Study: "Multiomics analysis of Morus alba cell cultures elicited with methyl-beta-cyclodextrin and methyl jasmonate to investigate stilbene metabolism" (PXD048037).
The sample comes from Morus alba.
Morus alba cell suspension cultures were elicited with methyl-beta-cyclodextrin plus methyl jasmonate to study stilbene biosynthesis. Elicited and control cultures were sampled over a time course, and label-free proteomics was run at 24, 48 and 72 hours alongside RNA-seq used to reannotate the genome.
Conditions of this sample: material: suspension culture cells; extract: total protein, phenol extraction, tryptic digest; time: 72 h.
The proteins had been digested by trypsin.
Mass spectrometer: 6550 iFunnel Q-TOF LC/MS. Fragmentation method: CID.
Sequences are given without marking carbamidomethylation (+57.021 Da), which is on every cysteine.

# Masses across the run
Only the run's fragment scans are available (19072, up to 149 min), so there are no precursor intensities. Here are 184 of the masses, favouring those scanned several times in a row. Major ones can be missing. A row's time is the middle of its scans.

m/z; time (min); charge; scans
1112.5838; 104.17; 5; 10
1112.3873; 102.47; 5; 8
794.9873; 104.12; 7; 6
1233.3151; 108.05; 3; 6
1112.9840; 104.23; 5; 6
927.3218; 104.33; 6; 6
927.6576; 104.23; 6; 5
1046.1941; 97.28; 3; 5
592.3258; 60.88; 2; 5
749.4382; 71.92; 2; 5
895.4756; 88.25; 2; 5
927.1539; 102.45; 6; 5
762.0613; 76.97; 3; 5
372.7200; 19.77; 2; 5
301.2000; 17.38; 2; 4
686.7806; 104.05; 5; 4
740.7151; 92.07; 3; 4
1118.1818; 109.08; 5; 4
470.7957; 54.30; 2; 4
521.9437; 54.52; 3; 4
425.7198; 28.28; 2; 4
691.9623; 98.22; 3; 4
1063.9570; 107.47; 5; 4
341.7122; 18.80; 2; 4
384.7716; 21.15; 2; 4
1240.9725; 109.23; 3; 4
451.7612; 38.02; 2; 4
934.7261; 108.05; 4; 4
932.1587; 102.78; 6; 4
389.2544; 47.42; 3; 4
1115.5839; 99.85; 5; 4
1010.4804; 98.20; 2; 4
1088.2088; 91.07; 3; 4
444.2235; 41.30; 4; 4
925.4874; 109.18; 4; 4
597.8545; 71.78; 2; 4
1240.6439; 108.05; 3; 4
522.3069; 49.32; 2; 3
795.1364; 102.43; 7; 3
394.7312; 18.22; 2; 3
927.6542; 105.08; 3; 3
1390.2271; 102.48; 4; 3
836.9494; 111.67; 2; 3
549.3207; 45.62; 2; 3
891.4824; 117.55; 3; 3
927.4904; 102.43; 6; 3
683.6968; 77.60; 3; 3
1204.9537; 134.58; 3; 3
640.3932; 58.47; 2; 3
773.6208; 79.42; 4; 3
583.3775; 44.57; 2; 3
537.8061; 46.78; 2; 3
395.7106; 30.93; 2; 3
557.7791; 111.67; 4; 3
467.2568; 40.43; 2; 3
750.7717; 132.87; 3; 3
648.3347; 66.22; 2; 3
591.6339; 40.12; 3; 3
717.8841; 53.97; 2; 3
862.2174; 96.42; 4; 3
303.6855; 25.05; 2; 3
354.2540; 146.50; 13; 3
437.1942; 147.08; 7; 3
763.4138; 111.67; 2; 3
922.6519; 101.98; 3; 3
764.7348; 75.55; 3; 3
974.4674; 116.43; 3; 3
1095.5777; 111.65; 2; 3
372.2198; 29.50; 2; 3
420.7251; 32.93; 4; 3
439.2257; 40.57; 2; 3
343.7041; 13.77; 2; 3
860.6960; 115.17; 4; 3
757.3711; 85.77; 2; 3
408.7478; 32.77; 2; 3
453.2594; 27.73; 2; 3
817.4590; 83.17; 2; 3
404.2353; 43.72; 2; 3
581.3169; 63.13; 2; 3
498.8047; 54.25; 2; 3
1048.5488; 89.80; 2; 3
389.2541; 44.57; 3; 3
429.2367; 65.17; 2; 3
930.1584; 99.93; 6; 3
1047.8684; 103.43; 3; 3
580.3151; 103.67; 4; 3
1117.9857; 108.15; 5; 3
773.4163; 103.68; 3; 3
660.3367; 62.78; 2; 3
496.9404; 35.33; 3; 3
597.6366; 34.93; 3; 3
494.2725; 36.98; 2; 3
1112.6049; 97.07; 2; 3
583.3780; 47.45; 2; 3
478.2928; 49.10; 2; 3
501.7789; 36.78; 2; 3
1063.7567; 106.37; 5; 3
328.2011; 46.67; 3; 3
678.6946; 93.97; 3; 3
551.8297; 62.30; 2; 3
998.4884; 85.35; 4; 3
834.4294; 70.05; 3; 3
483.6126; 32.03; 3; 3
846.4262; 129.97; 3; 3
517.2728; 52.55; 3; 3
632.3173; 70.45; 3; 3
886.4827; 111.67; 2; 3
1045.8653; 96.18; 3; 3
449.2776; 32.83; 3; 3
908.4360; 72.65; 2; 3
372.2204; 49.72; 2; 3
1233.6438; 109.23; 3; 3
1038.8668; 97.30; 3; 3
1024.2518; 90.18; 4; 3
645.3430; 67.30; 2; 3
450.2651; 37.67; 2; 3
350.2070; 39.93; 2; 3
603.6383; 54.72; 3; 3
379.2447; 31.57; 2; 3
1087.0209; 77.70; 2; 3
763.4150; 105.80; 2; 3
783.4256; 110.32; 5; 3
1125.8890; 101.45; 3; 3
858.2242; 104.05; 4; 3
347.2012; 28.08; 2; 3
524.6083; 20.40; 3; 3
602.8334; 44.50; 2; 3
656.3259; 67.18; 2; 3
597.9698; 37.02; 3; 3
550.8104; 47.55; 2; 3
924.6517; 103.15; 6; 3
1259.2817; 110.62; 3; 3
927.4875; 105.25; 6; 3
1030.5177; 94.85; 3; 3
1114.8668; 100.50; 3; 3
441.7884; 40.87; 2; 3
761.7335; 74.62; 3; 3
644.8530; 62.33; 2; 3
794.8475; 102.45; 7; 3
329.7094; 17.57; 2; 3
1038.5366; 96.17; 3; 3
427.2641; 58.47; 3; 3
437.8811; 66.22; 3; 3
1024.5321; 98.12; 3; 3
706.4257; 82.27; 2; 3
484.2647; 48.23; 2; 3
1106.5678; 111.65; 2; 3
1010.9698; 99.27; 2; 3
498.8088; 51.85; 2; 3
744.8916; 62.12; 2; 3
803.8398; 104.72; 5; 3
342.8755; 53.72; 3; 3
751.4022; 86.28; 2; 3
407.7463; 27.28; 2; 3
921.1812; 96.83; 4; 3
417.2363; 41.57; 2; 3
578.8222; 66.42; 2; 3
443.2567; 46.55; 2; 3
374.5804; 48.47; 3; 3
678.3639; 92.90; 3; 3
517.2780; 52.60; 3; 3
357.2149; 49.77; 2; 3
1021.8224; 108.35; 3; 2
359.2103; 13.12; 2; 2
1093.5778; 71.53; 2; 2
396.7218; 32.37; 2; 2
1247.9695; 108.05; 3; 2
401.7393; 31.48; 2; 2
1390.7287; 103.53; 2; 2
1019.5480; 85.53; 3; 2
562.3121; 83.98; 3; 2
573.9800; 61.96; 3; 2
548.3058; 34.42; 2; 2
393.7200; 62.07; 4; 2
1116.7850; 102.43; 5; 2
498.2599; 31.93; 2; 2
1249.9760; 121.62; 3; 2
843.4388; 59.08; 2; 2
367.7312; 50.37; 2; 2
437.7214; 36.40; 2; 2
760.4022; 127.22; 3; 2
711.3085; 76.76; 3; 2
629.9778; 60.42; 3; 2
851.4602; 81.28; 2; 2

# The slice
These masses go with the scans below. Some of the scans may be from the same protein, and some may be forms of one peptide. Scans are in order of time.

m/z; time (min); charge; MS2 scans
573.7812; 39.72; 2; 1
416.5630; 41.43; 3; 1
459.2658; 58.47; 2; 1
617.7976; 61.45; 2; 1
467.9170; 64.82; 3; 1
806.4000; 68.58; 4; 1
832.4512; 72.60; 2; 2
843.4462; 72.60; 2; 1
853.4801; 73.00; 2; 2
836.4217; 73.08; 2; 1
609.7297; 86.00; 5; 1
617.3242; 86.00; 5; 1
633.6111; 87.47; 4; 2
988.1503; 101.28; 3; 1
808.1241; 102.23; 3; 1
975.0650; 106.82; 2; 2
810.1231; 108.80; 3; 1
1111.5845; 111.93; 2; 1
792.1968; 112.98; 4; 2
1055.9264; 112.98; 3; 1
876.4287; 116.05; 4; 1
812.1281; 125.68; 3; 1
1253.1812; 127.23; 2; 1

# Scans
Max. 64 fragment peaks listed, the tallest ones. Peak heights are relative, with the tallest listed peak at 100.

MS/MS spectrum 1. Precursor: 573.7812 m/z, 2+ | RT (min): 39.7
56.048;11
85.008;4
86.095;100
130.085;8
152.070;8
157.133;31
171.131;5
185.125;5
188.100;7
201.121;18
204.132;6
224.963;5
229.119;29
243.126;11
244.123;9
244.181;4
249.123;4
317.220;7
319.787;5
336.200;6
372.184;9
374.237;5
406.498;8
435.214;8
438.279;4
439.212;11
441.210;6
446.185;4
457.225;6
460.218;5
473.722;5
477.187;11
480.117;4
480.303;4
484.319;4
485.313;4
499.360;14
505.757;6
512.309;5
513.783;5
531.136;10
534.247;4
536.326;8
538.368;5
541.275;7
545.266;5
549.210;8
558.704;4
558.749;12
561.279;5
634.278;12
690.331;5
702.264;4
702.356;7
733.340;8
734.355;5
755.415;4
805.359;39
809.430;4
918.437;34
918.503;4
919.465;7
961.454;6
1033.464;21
Assigned peaks:
| m/z | ion |
|---|---|
| 86.095 | imm(L/I) |
| 130.085 | y1-NH3 |
| 201.121 | a2 |
| 204.132 | y2 |
| 229.119 | b2 |
| 317.220 | y3 |
| 439.212 | b4-H2O |
| 457.225 | b4 |
| 561.279 | y5 |
| 690.331 | y6 |
| 805.359 | y7 |
| 918.437 | y8 |
| 1033.464 | y9 |
ID: IDIDEEDLGK
Assignment confidence: confident
From: Thioredoxin O1 (L484_009848, W9R4T1, Morus notabilis)
Probably co-isolated: AIDLVDEAGSR (2+), giving b5 512.309, y6 634.278, y7 733.340, y9 961.454

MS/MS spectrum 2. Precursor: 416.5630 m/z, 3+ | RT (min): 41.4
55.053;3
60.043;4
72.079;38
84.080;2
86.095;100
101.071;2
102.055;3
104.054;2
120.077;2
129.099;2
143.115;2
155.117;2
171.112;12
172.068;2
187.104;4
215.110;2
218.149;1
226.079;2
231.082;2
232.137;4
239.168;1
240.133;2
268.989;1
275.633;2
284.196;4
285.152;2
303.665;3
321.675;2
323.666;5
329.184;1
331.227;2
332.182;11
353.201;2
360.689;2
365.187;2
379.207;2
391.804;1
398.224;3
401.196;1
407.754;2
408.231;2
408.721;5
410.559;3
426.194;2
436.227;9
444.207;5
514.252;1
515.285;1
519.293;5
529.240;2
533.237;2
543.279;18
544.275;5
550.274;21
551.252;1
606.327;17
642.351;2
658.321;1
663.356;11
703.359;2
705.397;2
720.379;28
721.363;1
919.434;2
Assigned peaks:
| m/z | ion |
|---|---|
| 60.043 | imm(S) |
| 72.079 | imm(V) |
| 84.080 | imm(K-NH3) |
| 86.095 | imm(L/I) |
| 102.055 | imm(E) |
| 104.054 | imm(M) |
| 218.149 | y2 |
| 303.665 | y6²⁺ |
| 321.675 | b6²⁺ |
| 329.184 | b3 |
| 331.227 | y3 |
| 353.201 | y7²⁺ |
| 365.187 | b7²⁺ |
| 410.559 | precursor-H2O³⁺ |
| 426.194 | b4-H2O |
| 444.207 | b4 |
| 515.285 | a5 |
| 519.293 | y5 |
| 543.279 | b5 |
| 606.327 | y6 |
| 642.351 | b6 |
| 705.397 | y7 |
ID: KAEDVVSGMLAK
Assignment confidence: confident
From: Protein vip1 (L484_017758, W9RDT5, Morus notabilis)

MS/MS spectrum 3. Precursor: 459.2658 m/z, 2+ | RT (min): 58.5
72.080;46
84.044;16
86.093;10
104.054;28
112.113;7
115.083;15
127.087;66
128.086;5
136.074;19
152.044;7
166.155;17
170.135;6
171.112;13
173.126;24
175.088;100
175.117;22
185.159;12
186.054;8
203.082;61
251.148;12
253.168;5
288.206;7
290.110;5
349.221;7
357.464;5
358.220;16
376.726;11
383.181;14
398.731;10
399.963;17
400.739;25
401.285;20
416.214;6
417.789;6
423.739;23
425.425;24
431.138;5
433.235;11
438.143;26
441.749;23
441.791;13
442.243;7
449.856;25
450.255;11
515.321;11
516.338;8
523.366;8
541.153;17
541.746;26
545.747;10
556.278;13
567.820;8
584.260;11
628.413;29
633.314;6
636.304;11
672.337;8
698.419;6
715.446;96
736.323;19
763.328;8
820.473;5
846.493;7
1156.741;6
Assigned peaks:
| m/z | ion |
|---|---|
| 86.093 | imm(L/I) |
| 104.054 | imm(M) |
| 175.088 | a2 |
| 175.117 | y1 |
| 203.082 | b2 |
| 288.206 | y2 |
| 290.110 | b3 |
| 349.221 | y6-H2O²⁺ |
| 358.220 | y6²⁺ |
| 401.285 | y3 |
| 423.739 | y7²⁺ |
| 450.255 | precursor-H2O²⁺ |
| 515.321 | y4 |
| 628.413 | y5 |
| 698.419 | y6-NH3 |
| 715.446 | y6 |
| 846.493 | y7 |
ID: AMSLNLLR
Assignment confidence: confident
From: Putative oxidoreductase (L484_027144, W9S144, Morus notabilis)

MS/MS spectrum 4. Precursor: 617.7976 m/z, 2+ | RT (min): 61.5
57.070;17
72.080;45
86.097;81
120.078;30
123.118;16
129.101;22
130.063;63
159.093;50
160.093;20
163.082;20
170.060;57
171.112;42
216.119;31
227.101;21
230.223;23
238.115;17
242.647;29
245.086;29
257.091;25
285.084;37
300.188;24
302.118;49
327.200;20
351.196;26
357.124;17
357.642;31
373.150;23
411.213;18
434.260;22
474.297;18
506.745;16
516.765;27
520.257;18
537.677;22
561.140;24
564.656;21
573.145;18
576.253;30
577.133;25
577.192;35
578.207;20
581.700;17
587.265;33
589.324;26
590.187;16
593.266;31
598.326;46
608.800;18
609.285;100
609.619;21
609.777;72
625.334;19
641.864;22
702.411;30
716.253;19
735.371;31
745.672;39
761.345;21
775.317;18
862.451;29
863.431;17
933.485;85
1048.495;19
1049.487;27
Assigned peaks:
| m/z | ion |
|---|---|
| 72.080 | imm(V) |
| 86.097 | imm(L/I) |
| 159.093 | imm(W) |
| 302.118 | b2 |
| 373.150 | b3 |
| 474.297 | y4 |
| 589.324 | y5 |
| 608.800 | precursor-H2O²⁺ |
| 609.285 | precursor-NH3²⁺ |
| 702.411 | y6 |
| 862.451 | y7 |
| 933.485 | y8 |
| 1048.495 | y9 |
ID: WDACLDLSVR
Assignment confidence: confident
From: MICOS complex subunit Mic10 (L484_008307, W9R0A6, Morus notabilis)

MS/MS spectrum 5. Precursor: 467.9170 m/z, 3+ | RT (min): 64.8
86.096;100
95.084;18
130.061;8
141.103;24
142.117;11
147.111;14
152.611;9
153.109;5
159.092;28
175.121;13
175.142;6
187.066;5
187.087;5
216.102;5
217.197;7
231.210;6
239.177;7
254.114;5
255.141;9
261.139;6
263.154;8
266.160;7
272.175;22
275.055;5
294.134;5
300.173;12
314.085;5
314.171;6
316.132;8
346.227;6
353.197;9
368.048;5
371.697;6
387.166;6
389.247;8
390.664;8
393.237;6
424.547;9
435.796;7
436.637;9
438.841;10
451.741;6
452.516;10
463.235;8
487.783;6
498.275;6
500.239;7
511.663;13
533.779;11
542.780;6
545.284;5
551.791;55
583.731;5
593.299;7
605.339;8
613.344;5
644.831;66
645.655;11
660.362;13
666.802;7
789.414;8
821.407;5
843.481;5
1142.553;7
Assigned peaks:
| m/z | ion |
|---|---|
| 86.096 | imm(L/I) |
| 147.111 | y1 |
| 159.092 | imm(W) |
| 272.175 | a2 |
| 300.173 | b2 |
| 314.171 | internal-EAL |
| 316.132 | internal-WE |
| 387.166 | internal-WEA |
| 542.780 | y9-H2O²⁺ |
| 551.791 | y9²⁺ |
| 613.344 | b5 |
| 644.831 | y10²⁺ |
| 660.362 | y5 |
| 789.414 | y6 |
ID: LWEALEELDRK
Assignment confidence: confident
From: Phosphorylated carbohydrates phosphatase (L484_023341, W9S5E8, Morus notabilis)

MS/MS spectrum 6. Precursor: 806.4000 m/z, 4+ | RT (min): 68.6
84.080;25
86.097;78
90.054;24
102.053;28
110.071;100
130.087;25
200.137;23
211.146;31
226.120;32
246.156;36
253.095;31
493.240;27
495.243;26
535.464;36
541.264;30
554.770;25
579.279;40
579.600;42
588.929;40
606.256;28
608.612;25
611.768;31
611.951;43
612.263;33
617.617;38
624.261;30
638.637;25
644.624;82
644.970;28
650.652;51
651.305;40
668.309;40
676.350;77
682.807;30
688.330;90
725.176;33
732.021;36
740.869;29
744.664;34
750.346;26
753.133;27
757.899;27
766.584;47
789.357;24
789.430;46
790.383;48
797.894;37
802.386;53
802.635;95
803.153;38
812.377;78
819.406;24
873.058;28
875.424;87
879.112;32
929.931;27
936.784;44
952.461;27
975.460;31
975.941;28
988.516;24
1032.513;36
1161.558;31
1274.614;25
Assigned peaks: none made
ID: no reliable match

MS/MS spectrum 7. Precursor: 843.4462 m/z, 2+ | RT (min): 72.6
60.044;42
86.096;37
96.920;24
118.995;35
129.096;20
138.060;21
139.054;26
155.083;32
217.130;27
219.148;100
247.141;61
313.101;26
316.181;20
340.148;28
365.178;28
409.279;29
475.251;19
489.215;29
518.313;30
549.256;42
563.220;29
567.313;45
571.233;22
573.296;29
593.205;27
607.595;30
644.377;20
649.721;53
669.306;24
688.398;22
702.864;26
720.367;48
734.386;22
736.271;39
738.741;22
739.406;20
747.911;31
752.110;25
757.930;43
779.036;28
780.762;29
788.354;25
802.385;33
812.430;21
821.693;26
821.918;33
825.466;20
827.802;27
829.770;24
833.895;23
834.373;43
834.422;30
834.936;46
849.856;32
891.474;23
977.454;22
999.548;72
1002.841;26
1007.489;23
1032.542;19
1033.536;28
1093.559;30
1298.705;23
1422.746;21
Assigned peaks: none made
ID: no peptide assigned

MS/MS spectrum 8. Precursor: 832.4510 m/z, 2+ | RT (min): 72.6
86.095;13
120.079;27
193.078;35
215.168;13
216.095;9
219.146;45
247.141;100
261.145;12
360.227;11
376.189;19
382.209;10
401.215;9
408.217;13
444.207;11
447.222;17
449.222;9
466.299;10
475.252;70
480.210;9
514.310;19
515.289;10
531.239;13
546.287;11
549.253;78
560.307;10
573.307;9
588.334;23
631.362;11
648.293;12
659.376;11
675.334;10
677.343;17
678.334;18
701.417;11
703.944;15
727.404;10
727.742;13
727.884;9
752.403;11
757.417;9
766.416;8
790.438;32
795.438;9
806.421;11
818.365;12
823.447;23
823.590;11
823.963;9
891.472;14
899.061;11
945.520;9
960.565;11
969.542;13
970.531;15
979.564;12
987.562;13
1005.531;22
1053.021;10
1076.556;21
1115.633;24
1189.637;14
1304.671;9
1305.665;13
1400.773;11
Assigned peaks:
| m/z | ion |
|---|---|
| 86.095 | imm(L/I) |
| 120.079 | imm(F) |
| 193.078 | y2 |
| 219.146 | a2 |
| 247.141 | b2 |
| 360.227 | b3 |
| 444.207 | internal-PSTAS |
| 475.252 | b4 |
| 531.239 | y6-H2O |
| 549.253 | y6 |
| 588.334 | b5 |
| 659.376 | b6 |
| 677.343 | y7 |
| 727.404 | b14-H2O²⁺ |
| 727.884 | b14-NH3²⁺ |
| 790.438 | y8 |
| 823.447 | precursor-H2O²⁺ |
| 891.472 | y9 |
| 969.542 | b9-H2O |
| 970.531 | b9-NH3 |
| 987.562 | b9 |
| 1005.531 | y10 |
| 1076.556 | y11 |
| 1115.633 | b10 |
| 1189.637 | y12 |
| 1304.671 | y13 |
| 1305.665 | y13 iso1 |
| 1400.773 | b13 |
ID: FVIDIANTLKPSTASS
Assignment confidence: confident
From: mannitol dehydrogenase (L484_002334, W9R066, Morus notabilis)

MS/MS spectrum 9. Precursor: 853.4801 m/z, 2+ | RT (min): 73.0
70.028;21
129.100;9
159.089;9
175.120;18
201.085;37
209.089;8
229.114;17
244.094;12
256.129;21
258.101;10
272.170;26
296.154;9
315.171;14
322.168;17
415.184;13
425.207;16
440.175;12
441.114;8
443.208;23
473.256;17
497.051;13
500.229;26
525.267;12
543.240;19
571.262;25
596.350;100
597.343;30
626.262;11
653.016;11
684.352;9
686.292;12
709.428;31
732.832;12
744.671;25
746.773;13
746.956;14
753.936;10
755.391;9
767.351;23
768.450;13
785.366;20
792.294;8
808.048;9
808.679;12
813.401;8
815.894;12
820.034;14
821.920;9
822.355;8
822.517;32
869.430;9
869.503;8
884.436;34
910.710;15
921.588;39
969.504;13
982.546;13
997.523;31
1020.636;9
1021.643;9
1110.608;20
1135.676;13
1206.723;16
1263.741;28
Assigned peaks:
| m/z | ion |
|---|---|
| 175.120 | y1 |
| 201.085 | b2 |
| 244.094 | internal-GAD |
| 272.170 | y2 |
| 425.207 | b4-H2O |
| 443.208 | b4 |
| 500.229 | b5 |
| 571.262 | b6 |
| 596.350 | y6 |
| 686.292 | b7 |
| 709.428 | y7 |
| 767.351 | b8-H2O |
| 785.366 | b8 |
| 822.517 | y8 |
| 884.436 | b9 |
| 921.588 | y9 |
| 997.523 | b10 |
| 1020.636 | y10 |
| 1021.643 | y10 iso1 |
| 1110.608 | b11 |
| 1135.676 | y11 |
| 1206.723 | y12 |
| 1263.741 | y13 |
ID: EALEGADVVIIPAGVPR
Assignment confidence: confident
From: Malate dehydrogenase (L484_018688, W9S9W9, Morus notabilis)

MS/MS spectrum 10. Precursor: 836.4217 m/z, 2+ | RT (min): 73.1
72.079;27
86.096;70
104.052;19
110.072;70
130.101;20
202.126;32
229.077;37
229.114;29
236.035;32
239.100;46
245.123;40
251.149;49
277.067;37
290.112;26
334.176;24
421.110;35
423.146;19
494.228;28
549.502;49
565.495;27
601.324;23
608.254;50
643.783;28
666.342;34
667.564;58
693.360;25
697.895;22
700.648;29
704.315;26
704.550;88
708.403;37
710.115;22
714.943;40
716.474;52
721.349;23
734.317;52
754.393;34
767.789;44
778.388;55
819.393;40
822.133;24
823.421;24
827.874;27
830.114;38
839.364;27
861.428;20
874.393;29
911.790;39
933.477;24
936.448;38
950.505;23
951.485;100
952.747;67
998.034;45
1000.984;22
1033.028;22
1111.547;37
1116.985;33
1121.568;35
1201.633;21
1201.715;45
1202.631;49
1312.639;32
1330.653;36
Assigned peaks:
| m/z | ion |
|---|---|
| 72.079 | imm(V) |
| 86.096 | imm(L/I) |
| 110.072 | imm(H) |
| 245.123 | y2-NH3 |
| 601.324 | y11²⁺ |
| 708.403 | y6 |
| 721.349 | b6 |
| 778.388 | b7 |
| 823.421 | y7 |
| 933.477 | y9-H2O |
| 951.485 | y9 |
| 1201.633 | y11 |
| 1312.639 | y12-H2O |
| 1330.653 | y12 |
ID: [Formyl]-EAIEHLGADSFLVSR
Assignment confidence: unlikely
From: mannitol dehydrogenase (L484_002334, W9R066, Morus notabilis), if the peptide is right

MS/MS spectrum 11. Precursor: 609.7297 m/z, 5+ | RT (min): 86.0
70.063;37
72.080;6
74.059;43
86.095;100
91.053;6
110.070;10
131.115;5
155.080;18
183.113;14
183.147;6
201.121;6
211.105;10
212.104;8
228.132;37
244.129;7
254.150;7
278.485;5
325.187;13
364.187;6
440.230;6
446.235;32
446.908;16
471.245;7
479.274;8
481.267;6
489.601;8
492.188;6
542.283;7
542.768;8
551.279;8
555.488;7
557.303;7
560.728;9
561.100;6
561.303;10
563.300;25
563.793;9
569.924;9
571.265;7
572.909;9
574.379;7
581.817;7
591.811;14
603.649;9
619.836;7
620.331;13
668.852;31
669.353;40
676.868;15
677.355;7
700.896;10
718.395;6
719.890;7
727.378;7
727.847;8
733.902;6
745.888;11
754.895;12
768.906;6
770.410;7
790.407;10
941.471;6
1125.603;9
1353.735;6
Assigned peaks:
| m/z | ion |
|---|---|
| 70.063 | imm(P) |
| 72.080 | imm(V) |
| 74.059 | imm(T) |
| 86.095 | imm(L/I) |
| 110.070 | imm(H) |
| 155.080 | internal-PG |
| 211.105 | b2-NH3 |
| 212.104 | internal-NP |
| 228.132 | b2 |
| 244.129 | internal-AAT |
| 254.150 | internal-PGV |
| 325.187 | b3 |
| 364.187 | internal-SLY |
| 446.235 | y13³⁺ |
| 471.245 | y8²⁺ |
| 481.267 | b9²⁺ |
| 542.283 | y10²⁺ |
| 591.811 | y11²⁺ |
| 620.331 | y12²⁺ |
| 668.852 | y13²⁺ |
| 669.353 | y13²⁺ iso1 |
| 676.868 | b12²⁺ |
| 727.378 | y6 |
| 745.888 | y15-H2O²⁺ |
| 754.895 | y15²⁺ |
| 790.407 | y16²⁺ |
| 941.471 | y8 |
ID: LNPLVSHLSLYDIAATPGVAADVSHINTR
Assignment confidence: probable
From: Malate dehydrogenase (L484_018688, W9S9W9, Morus notabilis)

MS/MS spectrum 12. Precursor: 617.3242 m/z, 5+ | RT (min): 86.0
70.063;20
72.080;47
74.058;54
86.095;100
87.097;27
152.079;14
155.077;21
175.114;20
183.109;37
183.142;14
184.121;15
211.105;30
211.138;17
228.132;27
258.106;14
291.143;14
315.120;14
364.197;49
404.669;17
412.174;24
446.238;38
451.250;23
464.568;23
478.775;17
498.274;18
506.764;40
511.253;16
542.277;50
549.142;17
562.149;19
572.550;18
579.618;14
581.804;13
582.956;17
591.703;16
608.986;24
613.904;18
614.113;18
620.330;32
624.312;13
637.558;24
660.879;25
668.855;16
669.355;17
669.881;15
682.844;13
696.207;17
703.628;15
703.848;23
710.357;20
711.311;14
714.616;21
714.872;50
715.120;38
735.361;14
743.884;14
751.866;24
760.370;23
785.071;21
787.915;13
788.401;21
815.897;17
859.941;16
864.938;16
Assigned peaks: none made
ID: unknown

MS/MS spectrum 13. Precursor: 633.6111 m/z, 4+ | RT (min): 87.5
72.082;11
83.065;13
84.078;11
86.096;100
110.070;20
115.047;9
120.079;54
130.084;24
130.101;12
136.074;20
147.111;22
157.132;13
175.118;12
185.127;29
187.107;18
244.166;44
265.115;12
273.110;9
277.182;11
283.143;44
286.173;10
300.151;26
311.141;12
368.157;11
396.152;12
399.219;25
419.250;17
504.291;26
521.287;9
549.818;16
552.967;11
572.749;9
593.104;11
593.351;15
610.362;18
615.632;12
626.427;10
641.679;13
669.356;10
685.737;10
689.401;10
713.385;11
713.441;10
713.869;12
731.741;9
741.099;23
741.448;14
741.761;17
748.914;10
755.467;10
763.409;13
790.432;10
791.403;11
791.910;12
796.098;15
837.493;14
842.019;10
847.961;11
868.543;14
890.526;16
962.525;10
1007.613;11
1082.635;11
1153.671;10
Assigned peaks:
| m/z | ion |
|---|---|
| 72.082 | imm(V) |
| 86.096 | imm(L/I) |
| 110.070 | imm(H) |
| 120.079 | imm(F) |
| 130.084 | y1-NH3 |
| 136.074 | imm(Y) |
| 147.111 | y1 |
| 277.182 | y5²⁺ |
| 311.141 | a2 |
| 368.157 | a3 |
| 396.152 | b3 |
| 419.250 | y9²⁺ |
| 504.291 | internal-PGLHV |
| 593.351 | y6-NH3 |
| 610.362 | y6 |
| 713.385 | b13²⁺ |
| 837.493 | y9 |
| 842.019 | y18²⁺ |
| 847.961 | b16²⁺ |
| 890.526 | y19²⁺ |
| 1007.613 | y11 |
ID: [Formyl]-YFGLDKPGLHVGIVGLGGLGHVAVK
Assignment confidence: unlikely
From: mannitol dehydrogenase (L484_002334, W9R066, Morus notabilis), if the peptide is right

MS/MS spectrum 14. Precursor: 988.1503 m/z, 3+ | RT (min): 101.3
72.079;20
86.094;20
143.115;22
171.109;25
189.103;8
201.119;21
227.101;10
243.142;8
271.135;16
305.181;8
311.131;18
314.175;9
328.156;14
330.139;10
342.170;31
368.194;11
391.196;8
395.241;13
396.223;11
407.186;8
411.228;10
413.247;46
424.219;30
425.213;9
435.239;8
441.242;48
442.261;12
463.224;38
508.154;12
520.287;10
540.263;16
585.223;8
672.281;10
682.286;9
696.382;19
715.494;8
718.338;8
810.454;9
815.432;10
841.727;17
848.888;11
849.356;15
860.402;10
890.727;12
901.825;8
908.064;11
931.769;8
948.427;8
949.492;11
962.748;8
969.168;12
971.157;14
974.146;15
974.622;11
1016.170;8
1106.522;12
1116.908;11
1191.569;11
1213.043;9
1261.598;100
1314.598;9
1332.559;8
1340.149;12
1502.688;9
Assigned peaks: none made
ID: unidentified

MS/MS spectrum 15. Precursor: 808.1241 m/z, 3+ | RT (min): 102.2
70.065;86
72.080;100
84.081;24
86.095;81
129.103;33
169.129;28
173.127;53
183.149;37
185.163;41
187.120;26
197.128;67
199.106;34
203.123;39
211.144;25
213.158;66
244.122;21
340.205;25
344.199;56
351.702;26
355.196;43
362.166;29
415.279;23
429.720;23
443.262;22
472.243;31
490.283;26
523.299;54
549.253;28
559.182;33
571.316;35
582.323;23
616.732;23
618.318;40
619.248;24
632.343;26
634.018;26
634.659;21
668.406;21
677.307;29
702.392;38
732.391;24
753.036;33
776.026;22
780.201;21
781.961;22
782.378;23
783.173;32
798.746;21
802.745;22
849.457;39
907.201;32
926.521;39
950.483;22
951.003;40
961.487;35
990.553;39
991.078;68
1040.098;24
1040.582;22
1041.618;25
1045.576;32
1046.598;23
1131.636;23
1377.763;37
Assigned peaks:
| m/z | ion |
|---|---|
| 70.065 | imm(P) |
| 72.080 | imm(V) |
| 84.081 | imm(K-NH3) |
| 86.095 | imm(L/I) |
| 185.163 | a2 |
| 213.158 | b2 |
| 344.199 | b3 |
| 351.702 | y6²⁺ |
| 355.196 | internal-PEK |
| 443.262 | b4 |
| 523.299 | y9²⁺ |
| 571.316 | y10-NH3²⁺ |
| 702.392 | y6 |
| 849.457 | y7 |
| 926.521 | y16²⁺ |
| 990.553 | y18²⁺ |
| 1040.098 | y19²⁺ |
| 1045.576 | y9 |
| 1377.763 | b13 |
ID: LVMVGAPEKPLELPVFPLLM[Oxidation]GR
Assignment confidence: probable
From: mannitol dehydrogenase (L484_002334, W9R066, Morus notabilis)

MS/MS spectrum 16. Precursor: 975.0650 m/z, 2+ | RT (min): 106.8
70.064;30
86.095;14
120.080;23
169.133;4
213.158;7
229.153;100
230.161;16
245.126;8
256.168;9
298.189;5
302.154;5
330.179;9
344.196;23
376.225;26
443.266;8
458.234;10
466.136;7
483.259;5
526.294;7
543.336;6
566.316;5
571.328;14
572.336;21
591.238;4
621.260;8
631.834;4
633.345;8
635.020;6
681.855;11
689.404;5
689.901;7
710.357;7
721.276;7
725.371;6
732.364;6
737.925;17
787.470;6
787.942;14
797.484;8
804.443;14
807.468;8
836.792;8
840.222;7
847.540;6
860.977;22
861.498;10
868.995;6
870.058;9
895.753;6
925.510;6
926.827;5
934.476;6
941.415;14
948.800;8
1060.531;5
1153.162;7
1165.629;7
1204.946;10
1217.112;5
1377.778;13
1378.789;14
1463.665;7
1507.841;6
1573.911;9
Against scan 15, the neutral mass is about 473.24 Da lighter. Shared peaks include scan 15's b2, b3, b4 and b13. Moved by the same mass, divided by the ion's charge: that scan's y6 to 229.153 (y2 here), y7 to 376.225 (y3 here), y9 to 572.336 (y5 here), y16²⁺ to 689.901 (y12²⁺ here).
Assigned peaks:
| m/z | ion |
|---|---|
| 70.064 | imm(P) |
| 86.095 | imm(L/I) |
| 120.080 | imm(F) |
| 213.158 | b2 |
| 229.153 | y2 |
| 245.126 | internal-FP |
| 344.196 | b3 |
| 376.225 | y3 |
| 443.266 | b4 |
| 571.328 | b6 |
| 572.336 | y5 |
| 689.404 | b13²⁺ |
| 689.901 | y12²⁺ |
| 737.925 | b14²⁺ |
| 787.470 | b15²⁺ |
| 860.977 | b16²⁺ |
| 868.995 | y16²⁺ |
| 925.510 | b9 |
| 1377.778 | b13 |
| 1378.789 | y12 |
| 1573.911 | b15 |
ID: LVMVGAPEKPLELPVFPL
Assignment confidence: confident
From: mannitol dehydrogenase (L484_002334, W9R066, Morus notabilis)

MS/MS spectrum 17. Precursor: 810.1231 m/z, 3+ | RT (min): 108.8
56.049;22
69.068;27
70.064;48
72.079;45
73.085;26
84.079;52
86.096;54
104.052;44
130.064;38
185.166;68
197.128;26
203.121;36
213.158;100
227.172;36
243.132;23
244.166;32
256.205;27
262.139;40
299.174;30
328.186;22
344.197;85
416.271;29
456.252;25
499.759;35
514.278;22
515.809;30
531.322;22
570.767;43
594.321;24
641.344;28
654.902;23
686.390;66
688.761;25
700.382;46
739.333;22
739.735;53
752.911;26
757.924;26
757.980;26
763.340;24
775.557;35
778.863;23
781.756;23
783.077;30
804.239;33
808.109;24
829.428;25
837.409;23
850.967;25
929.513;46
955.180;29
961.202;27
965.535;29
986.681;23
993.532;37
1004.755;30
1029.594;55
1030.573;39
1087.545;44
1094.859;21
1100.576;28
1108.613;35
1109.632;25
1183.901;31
Assigned peaks:
| m/z | ion |
|---|---|
| 70.064 | imm(P) |
| 72.079 | imm(V) |
| 86.096 | imm(L/I) |
| 104.052 | imm(M) |
| 185.166 | a2 |
| 213.158 | b2 |
| 344.197 | b3 |
| 686.390 | y6 |
| 700.382 | b13²⁺ |
| 929.513 | y16²⁺ |
| 993.532 | y18²⁺ |
| 1029.594 | y9 |
| 1108.613 | y20²⁺ |
ID: LVMVGAPEKPLELPVFPLLMGR with a sodium ion in place of a proton (+21.982 Da); the site is not settled
Assignment confidence: possible
From: mannitol dehydrogenase (L484_002334, W9R066, Morus notabilis), if the peptide is right

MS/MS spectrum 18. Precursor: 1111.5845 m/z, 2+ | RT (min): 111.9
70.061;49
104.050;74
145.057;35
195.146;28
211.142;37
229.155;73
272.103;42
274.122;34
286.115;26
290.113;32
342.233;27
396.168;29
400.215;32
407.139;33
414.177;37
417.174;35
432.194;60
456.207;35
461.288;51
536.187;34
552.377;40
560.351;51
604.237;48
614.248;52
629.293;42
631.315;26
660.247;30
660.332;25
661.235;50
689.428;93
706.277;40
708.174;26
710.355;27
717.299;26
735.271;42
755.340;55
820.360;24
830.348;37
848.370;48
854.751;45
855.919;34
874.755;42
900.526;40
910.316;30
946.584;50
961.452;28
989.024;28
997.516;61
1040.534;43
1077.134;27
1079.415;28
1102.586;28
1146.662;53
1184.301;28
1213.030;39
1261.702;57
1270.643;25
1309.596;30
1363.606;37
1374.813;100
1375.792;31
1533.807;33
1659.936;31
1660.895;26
Assigned peaks:
| m/z | ion |
|---|---|
| 104.050 | imm(M) |
| 229.155 | y2 |
| 274.122 | b3 |
| 342.233 | y3 |
| 414.177 | b5-H2O |
| 432.194 | b5 |
| 461.288 | internal-HPLL |
| 552.377 | y5 |
| 660.247 | b7-H2O |
| 689.428 | y6 |
| 735.271 | b8 |
| 830.348 | b9-H2O |
| 848.370 | b9 |
| 946.584 | y9 |
| 961.452 | b10 |
| 997.516 | b20²⁺ |
| 1040.534 | y20²⁺ |
| 1102.586 | precursor-H2O²⁺ |
| 1261.702 | y12 |
| 1363.606 | b14 |
| 1374.813 | y13 |
| 1659.936 | y16 |
ID: AAMGTMDGIIDTVSAVHPLLPL
Assignment confidence: confident
From: mannitol dehydrogenase (L484_002334, W9R066, Morus notabilis)

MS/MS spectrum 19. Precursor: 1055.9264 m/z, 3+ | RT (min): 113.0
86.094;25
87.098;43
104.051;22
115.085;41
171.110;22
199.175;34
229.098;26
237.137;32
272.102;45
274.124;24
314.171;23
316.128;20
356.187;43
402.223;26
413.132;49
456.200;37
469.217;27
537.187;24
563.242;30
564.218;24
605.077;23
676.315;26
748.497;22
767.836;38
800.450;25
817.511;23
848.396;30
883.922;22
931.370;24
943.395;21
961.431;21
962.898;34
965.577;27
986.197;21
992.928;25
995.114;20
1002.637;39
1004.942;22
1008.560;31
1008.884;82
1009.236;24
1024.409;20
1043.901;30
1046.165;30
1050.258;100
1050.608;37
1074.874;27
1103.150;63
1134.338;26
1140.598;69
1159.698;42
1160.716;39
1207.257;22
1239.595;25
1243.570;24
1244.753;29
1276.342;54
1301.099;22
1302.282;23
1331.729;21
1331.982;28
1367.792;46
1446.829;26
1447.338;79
Assigned peaks:
| m/z | ion |
|---|---|
| 86.094 | imm(L/I) |
| 104.051 | imm(M) |
| 115.085 | a2 |
| 274.124 | b3 |
| 563.242 | b6 |
| 748.497 | y14²⁺ |
| 961.431 | b10 |
| 995.114 | y19²⁺ |
| 1050.258 | precursor-NH3³⁺ |
| 1103.150 | y21²⁺ |
| 1159.698 | y22²⁺ |
| 1207.257 | y23-H2O²⁺ |
| 1244.753 | y24²⁺ |
| 1302.282 | y25²⁺ |
| 1367.792 | y26²⁺ |
| 1446.829 | y28²⁺ |
| 1447.338 | y28²⁺ iso1 |
ID: AAMGTMDGIIDTVSAVHPLLPLIGLLKPHGK
Assignment confidence: probable
From: mannitol dehydrogenase (L484_002334, W9R066, Morus notabilis)

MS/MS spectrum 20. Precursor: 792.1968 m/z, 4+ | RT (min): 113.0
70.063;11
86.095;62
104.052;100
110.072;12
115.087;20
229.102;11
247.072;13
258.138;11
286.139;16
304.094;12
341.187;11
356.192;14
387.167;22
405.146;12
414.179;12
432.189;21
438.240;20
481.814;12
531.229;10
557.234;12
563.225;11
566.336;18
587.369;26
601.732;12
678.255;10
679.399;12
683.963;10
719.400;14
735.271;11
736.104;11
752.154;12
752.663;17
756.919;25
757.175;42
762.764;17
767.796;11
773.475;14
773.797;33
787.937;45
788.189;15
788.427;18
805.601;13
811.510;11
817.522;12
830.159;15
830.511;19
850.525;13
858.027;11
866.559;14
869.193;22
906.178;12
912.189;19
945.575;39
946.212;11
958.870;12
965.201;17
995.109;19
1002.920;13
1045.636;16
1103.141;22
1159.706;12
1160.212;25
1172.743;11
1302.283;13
Same neutral mass as scan 19, in a different charge state and at about the same time. Shared peaks include scan 19's y19²⁺, y21²⁺, y22²⁺ and y25²⁺.
Assigned peaks:
| m/z | ion |
|---|---|
| 70.063 | imm(P) |
| 86.095 | imm(L/I) |
| 104.052 | imm(M) |
| 110.072 | imm(H) |
| 115.087 | a2 |
| 247.072 | internal-MD |
| 286.139 | internal-DGI |
| 304.094 | internal-MDG |
| 341.187 | y3 |
| 414.179 | b5-H2O |
| 432.189 | b5 |
| 438.240 | y4 |
| 481.814 | y9²⁺ |
| 563.225 | b6 |
| 566.336 | y5 |
| 678.255 | b7 |
| 735.271 | b8 |
| 773.475 | y22³⁺ |
| 787.937 | precursor-NH3⁴⁺ |
| 788.189 | precursor-NH3⁴⁺ iso1 |
| 830.159 | y24³⁺ |
| 858.027 | y16-NH3²⁺ |
| 866.559 | y16²⁺ |
| 912.189 | y26³⁺ |
| 945.575 | y18²⁺ |
| 995.109 | y19²⁺ |
| 1045.636 | y20²⁺ |
| 1103.141 | y21²⁺ |
| 1159.706 | y22²⁺ |
| 1160.212 | y22²⁺ iso1 |
| 1172.743 | y11 |
| 1302.283 | y25²⁺ |
ID: AAMGTMDGIIDTVSAVHPLLPLIGLLKPHGK
Assignment confidence: confident
From: mannitol dehydrogenase (L484_002334, W9R066, Morus notabilis)

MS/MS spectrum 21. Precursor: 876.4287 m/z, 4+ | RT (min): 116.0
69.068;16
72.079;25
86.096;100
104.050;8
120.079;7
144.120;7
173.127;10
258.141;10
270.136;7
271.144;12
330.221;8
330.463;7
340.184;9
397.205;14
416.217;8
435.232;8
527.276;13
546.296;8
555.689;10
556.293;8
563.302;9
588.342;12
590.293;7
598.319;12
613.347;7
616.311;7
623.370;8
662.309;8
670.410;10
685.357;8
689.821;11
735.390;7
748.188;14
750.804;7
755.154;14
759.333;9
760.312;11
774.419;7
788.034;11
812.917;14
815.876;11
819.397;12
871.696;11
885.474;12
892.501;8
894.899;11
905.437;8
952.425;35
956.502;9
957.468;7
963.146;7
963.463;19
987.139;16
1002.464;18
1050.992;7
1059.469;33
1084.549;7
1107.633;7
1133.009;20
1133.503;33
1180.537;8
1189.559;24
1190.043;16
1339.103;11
Assigned peaks:
| m/z | ion |
|---|---|
| 72.079 | imm(V) |
| 86.096 | imm(L/I) |
| 120.079 | imm(F) |
| 270.136 | y4-NH3²⁺ |
| 527.276 | b6-H2O |
| 556.293 | y4 |
| 598.319 | b7-H2O |
| 759.333 | y12²⁺ |
| 815.876 | y13²⁺ |
| 894.899 | y15²⁺ |
| 952.425 | y16²⁺ |
| 963.146 | y25³⁺ |
| 1059.469 | y18²⁺ |
| 1133.009 | y19²⁺ |
| 1133.503 | y19²⁺ iso1 |
| 1180.537 | y20-H2O²⁺ |
| 1189.559 | y20²⁺ |
| 1339.103 | y23²⁺ |
ID: SSLSGLAPLEGILFDVDGTLCDSDPLHHYAFR
Assignment confidence: probable
From: Phosphorylated carbohydrates phosphatase (L484_023341, W9S5E8, Morus notabilis)

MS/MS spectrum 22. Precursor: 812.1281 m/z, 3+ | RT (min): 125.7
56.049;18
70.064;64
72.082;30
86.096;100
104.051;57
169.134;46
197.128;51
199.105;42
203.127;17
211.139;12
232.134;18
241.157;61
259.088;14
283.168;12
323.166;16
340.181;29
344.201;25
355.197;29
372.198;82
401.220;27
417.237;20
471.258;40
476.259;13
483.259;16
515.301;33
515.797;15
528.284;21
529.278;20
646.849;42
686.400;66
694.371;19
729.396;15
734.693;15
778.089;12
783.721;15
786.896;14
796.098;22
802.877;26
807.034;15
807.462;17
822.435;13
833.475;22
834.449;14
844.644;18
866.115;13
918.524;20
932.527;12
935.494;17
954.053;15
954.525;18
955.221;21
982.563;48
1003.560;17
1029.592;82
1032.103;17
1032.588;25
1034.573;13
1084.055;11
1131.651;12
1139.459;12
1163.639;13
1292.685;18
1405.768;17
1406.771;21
Assigned peaks:
| m/z | ion |
|---|---|
| 70.064 | imm(P) |
| 72.082 | imm(V) |
| 86.096 | imm(L/I) |
| 104.051 | imm(M) |
| 169.134 | internal-PV-CO |
| 197.128 | internal-PV |
| 241.157 | b2 |
| 344.201 | a3 |
| 355.197 | internal-PEK |
| 372.198 | b3 |
| 417.237 | y7²⁺ |
| 471.258 | b4 |
| 476.259 | y4 |
| 515.301 | y9²⁺ |
| 528.284 | b5 |
| 646.849 | b12²⁺ |
| 686.400 | y6 |
| 694.371 | internal-PEKPLE |
| 833.475 | y7 |
| 918.524 | y16²⁺ |
| 932.527 | y8 |
| 935.494 | b9-H2O |
| 954.053 | y17²⁺ |
| 982.563 | y18²⁺ |
| 1029.592 | y9 |
| 1032.103 | y19²⁺ |
| 1163.639 | b11 |
| 1292.685 | b12 |
| 1405.768 | b13 |
| 1406.771 | b13 iso1 |
ID: [Formyl]-LVMVGAPEKPLELPVFPLLMGR
Assignment confidence: likely
From: mannitol dehydrogenase (L484_002334, W9R066, Morus notabilis), if the peptide is right

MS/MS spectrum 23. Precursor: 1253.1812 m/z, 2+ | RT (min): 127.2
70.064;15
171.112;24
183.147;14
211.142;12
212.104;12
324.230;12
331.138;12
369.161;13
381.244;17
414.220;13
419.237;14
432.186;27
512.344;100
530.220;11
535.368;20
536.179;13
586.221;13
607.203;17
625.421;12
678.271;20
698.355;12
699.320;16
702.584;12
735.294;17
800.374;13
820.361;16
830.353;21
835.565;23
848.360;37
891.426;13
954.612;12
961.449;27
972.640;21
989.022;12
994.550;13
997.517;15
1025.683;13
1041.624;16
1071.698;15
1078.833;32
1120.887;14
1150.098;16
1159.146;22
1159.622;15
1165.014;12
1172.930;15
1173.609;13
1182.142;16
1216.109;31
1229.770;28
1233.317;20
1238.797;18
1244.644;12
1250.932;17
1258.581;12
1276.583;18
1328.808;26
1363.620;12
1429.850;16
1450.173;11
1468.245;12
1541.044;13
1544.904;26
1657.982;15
Against scan 18, this peptide measures about 283.19 Da heavier. The peaks in common include that scan's b5, b9, b10, b14 and b20²⁺. Moved by the same mass: that scan's y2 to 512.344 (y5 here), y3 to 625.421 (y6 here), y5 to 835.565 (y8 here), y6 to 972.640 (y9 here), y9 to 1229.770 (y12 here).
Assigned peaks:
| m/z | ion |
|---|---|
| 70.064 | imm(P) |
| 171.112 | y2-H2O |
| 211.142 | internal-PL |
| 324.230 | internal-PLL |
| 331.138 | b4 |
| 432.186 | b5 |
| 512.344 | y5 |
| 625.421 | y6 |
| 678.271 | b7 |
| 735.294 | b8 |
| 830.353 | b9-H2O |
| 835.565 | y8 |
| 848.360 | b9 |
| 961.449 | b10 |
| 972.640 | y9 |
| 997.517 | b20²⁺ |
| 1071.698 | y10 |
| 1150.098 | b23-H2O²⁺ |
| 1182.142 | y23²⁺ |
| 1229.770 | y12 |
| 1244.644 | precursor-NH3²⁺ |
| 1258.581 | b13-H2O |
| 1276.583 | b13 |
| 1328.808 | y13 |
| 1363.620 | b14 |
| 1429.850 | y14 |
| 1544.904 | y15 |
| 1657.982 | y16 |
ID: AAMGTMDGIIDTVSAVHPLLPLIGL
Assignment confidence: confident
From: mannitol dehydrogenase (L484_002334, W9R066, Morus notabilis)

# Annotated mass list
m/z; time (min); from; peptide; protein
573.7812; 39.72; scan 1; IDIDEEDLGK; Thioredoxin O1 (W9R4T1)
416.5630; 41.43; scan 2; KAEDVVSGMLAK; Protein vip1 (W9RDT5)
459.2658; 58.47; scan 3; AMSLNLLR; Putative oxidoreductase (W9S144)
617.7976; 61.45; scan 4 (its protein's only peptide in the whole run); WDACLDLSVR; MICOS complex subunit Mic10 (W9R0A6) (rests on one peptide)
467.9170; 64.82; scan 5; LWEALEELDRK; Phosphorylated carbohydrates phosphatase (W9S5E8)
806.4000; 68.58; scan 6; unlabelled; -
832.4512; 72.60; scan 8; FVIDIANTLKPSTASS; mannitol dehydrogenase (W9R066)
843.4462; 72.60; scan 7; unlabelled; -
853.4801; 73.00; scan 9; EALEGADVVIIPAGVPR; Malate dehydrogenase (W9S9W9)
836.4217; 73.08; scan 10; [Formyl]-EAIEHLGADSFLVSR (only a guess); mannitol dehydrogenase (W9R066), if the peptide is right
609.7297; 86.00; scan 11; LNPLVSHLSLYDIAATPGVAADVSHINTR; Malate dehydrogenase (W9S9W9)
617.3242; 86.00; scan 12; unlabelled; -
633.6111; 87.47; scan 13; [Formyl]-YFGLDKPGLHVGIVGLGGLGHVAVK (only a guess); mannitol dehydrogenase (W9R066), if the peptide is right
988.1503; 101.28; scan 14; unlabelled; -
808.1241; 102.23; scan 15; LVMVGAPEKPLELPVFPLLM[Oxidation]GR; mannitol dehydrogenase (W9R066)
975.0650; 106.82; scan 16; LVMVGAPEKPLELPVFPL; mannitol dehydrogenase (W9R066)
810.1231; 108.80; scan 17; LVMVGAPEKPLELPVFPLLMGR with a sodium ion in place of a proton (+21.982 Da); the site is not settled (only a guess); mannitol dehydrogenase (W9R066), if the peptide is right
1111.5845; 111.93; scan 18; AAMGTMDGIIDTVSAVHPLLPL; mannitol dehydrogenase (W9R066)
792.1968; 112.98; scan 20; AAMGTMDGIIDTVSAVHPLLPLIGLLKPHGK; mannitol dehydrogenase (W9R066)
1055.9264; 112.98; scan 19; AAMGTMDGIIDTVSAVHPLLPLIGLLKPHGK; mannitol dehydrogenase (W9R066)
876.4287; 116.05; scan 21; SSLSGLAPLEGILFDVDGTLCDSDPLHHYAFR; Phosphorylated carbohydrates phosphatase (W9S5E8)
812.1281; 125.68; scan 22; [Formyl]-LVMVGAPEKPLELPVFPLLMGR (uncertain); mannitol dehydrogenase (W9R066), if the peptide is right
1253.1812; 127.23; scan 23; AAMGTMDGIIDTVSAVHPLLPLIGL; mannitol dehydrogenase (W9R066)

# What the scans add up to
- Scans 5 and 21: 2 peptides of Phosphorylated carbohydrates phosphatase (L484_023341, W9S5E8, Morus notabilis). These scans cover residues 14-45 and 233-243 of its 251 residues.
- Scans 8, 15, 16, 18, 19, 20 and 23: 6 peptides of mannitol dehydrogenase (L484_002334, W9R066, Morus notabilis). These scans cover residues 243-295 and 349-364 of its 364 residues. Scans 10, 13, 17 and 22 may belong here too.
- Scans 9 and 11: 2 peptides of Malate dehydrogenase (L484_018688, W9S9W9, Morus notabilis). These scans cover residues 58-86 and 100-116 of its 349 residues.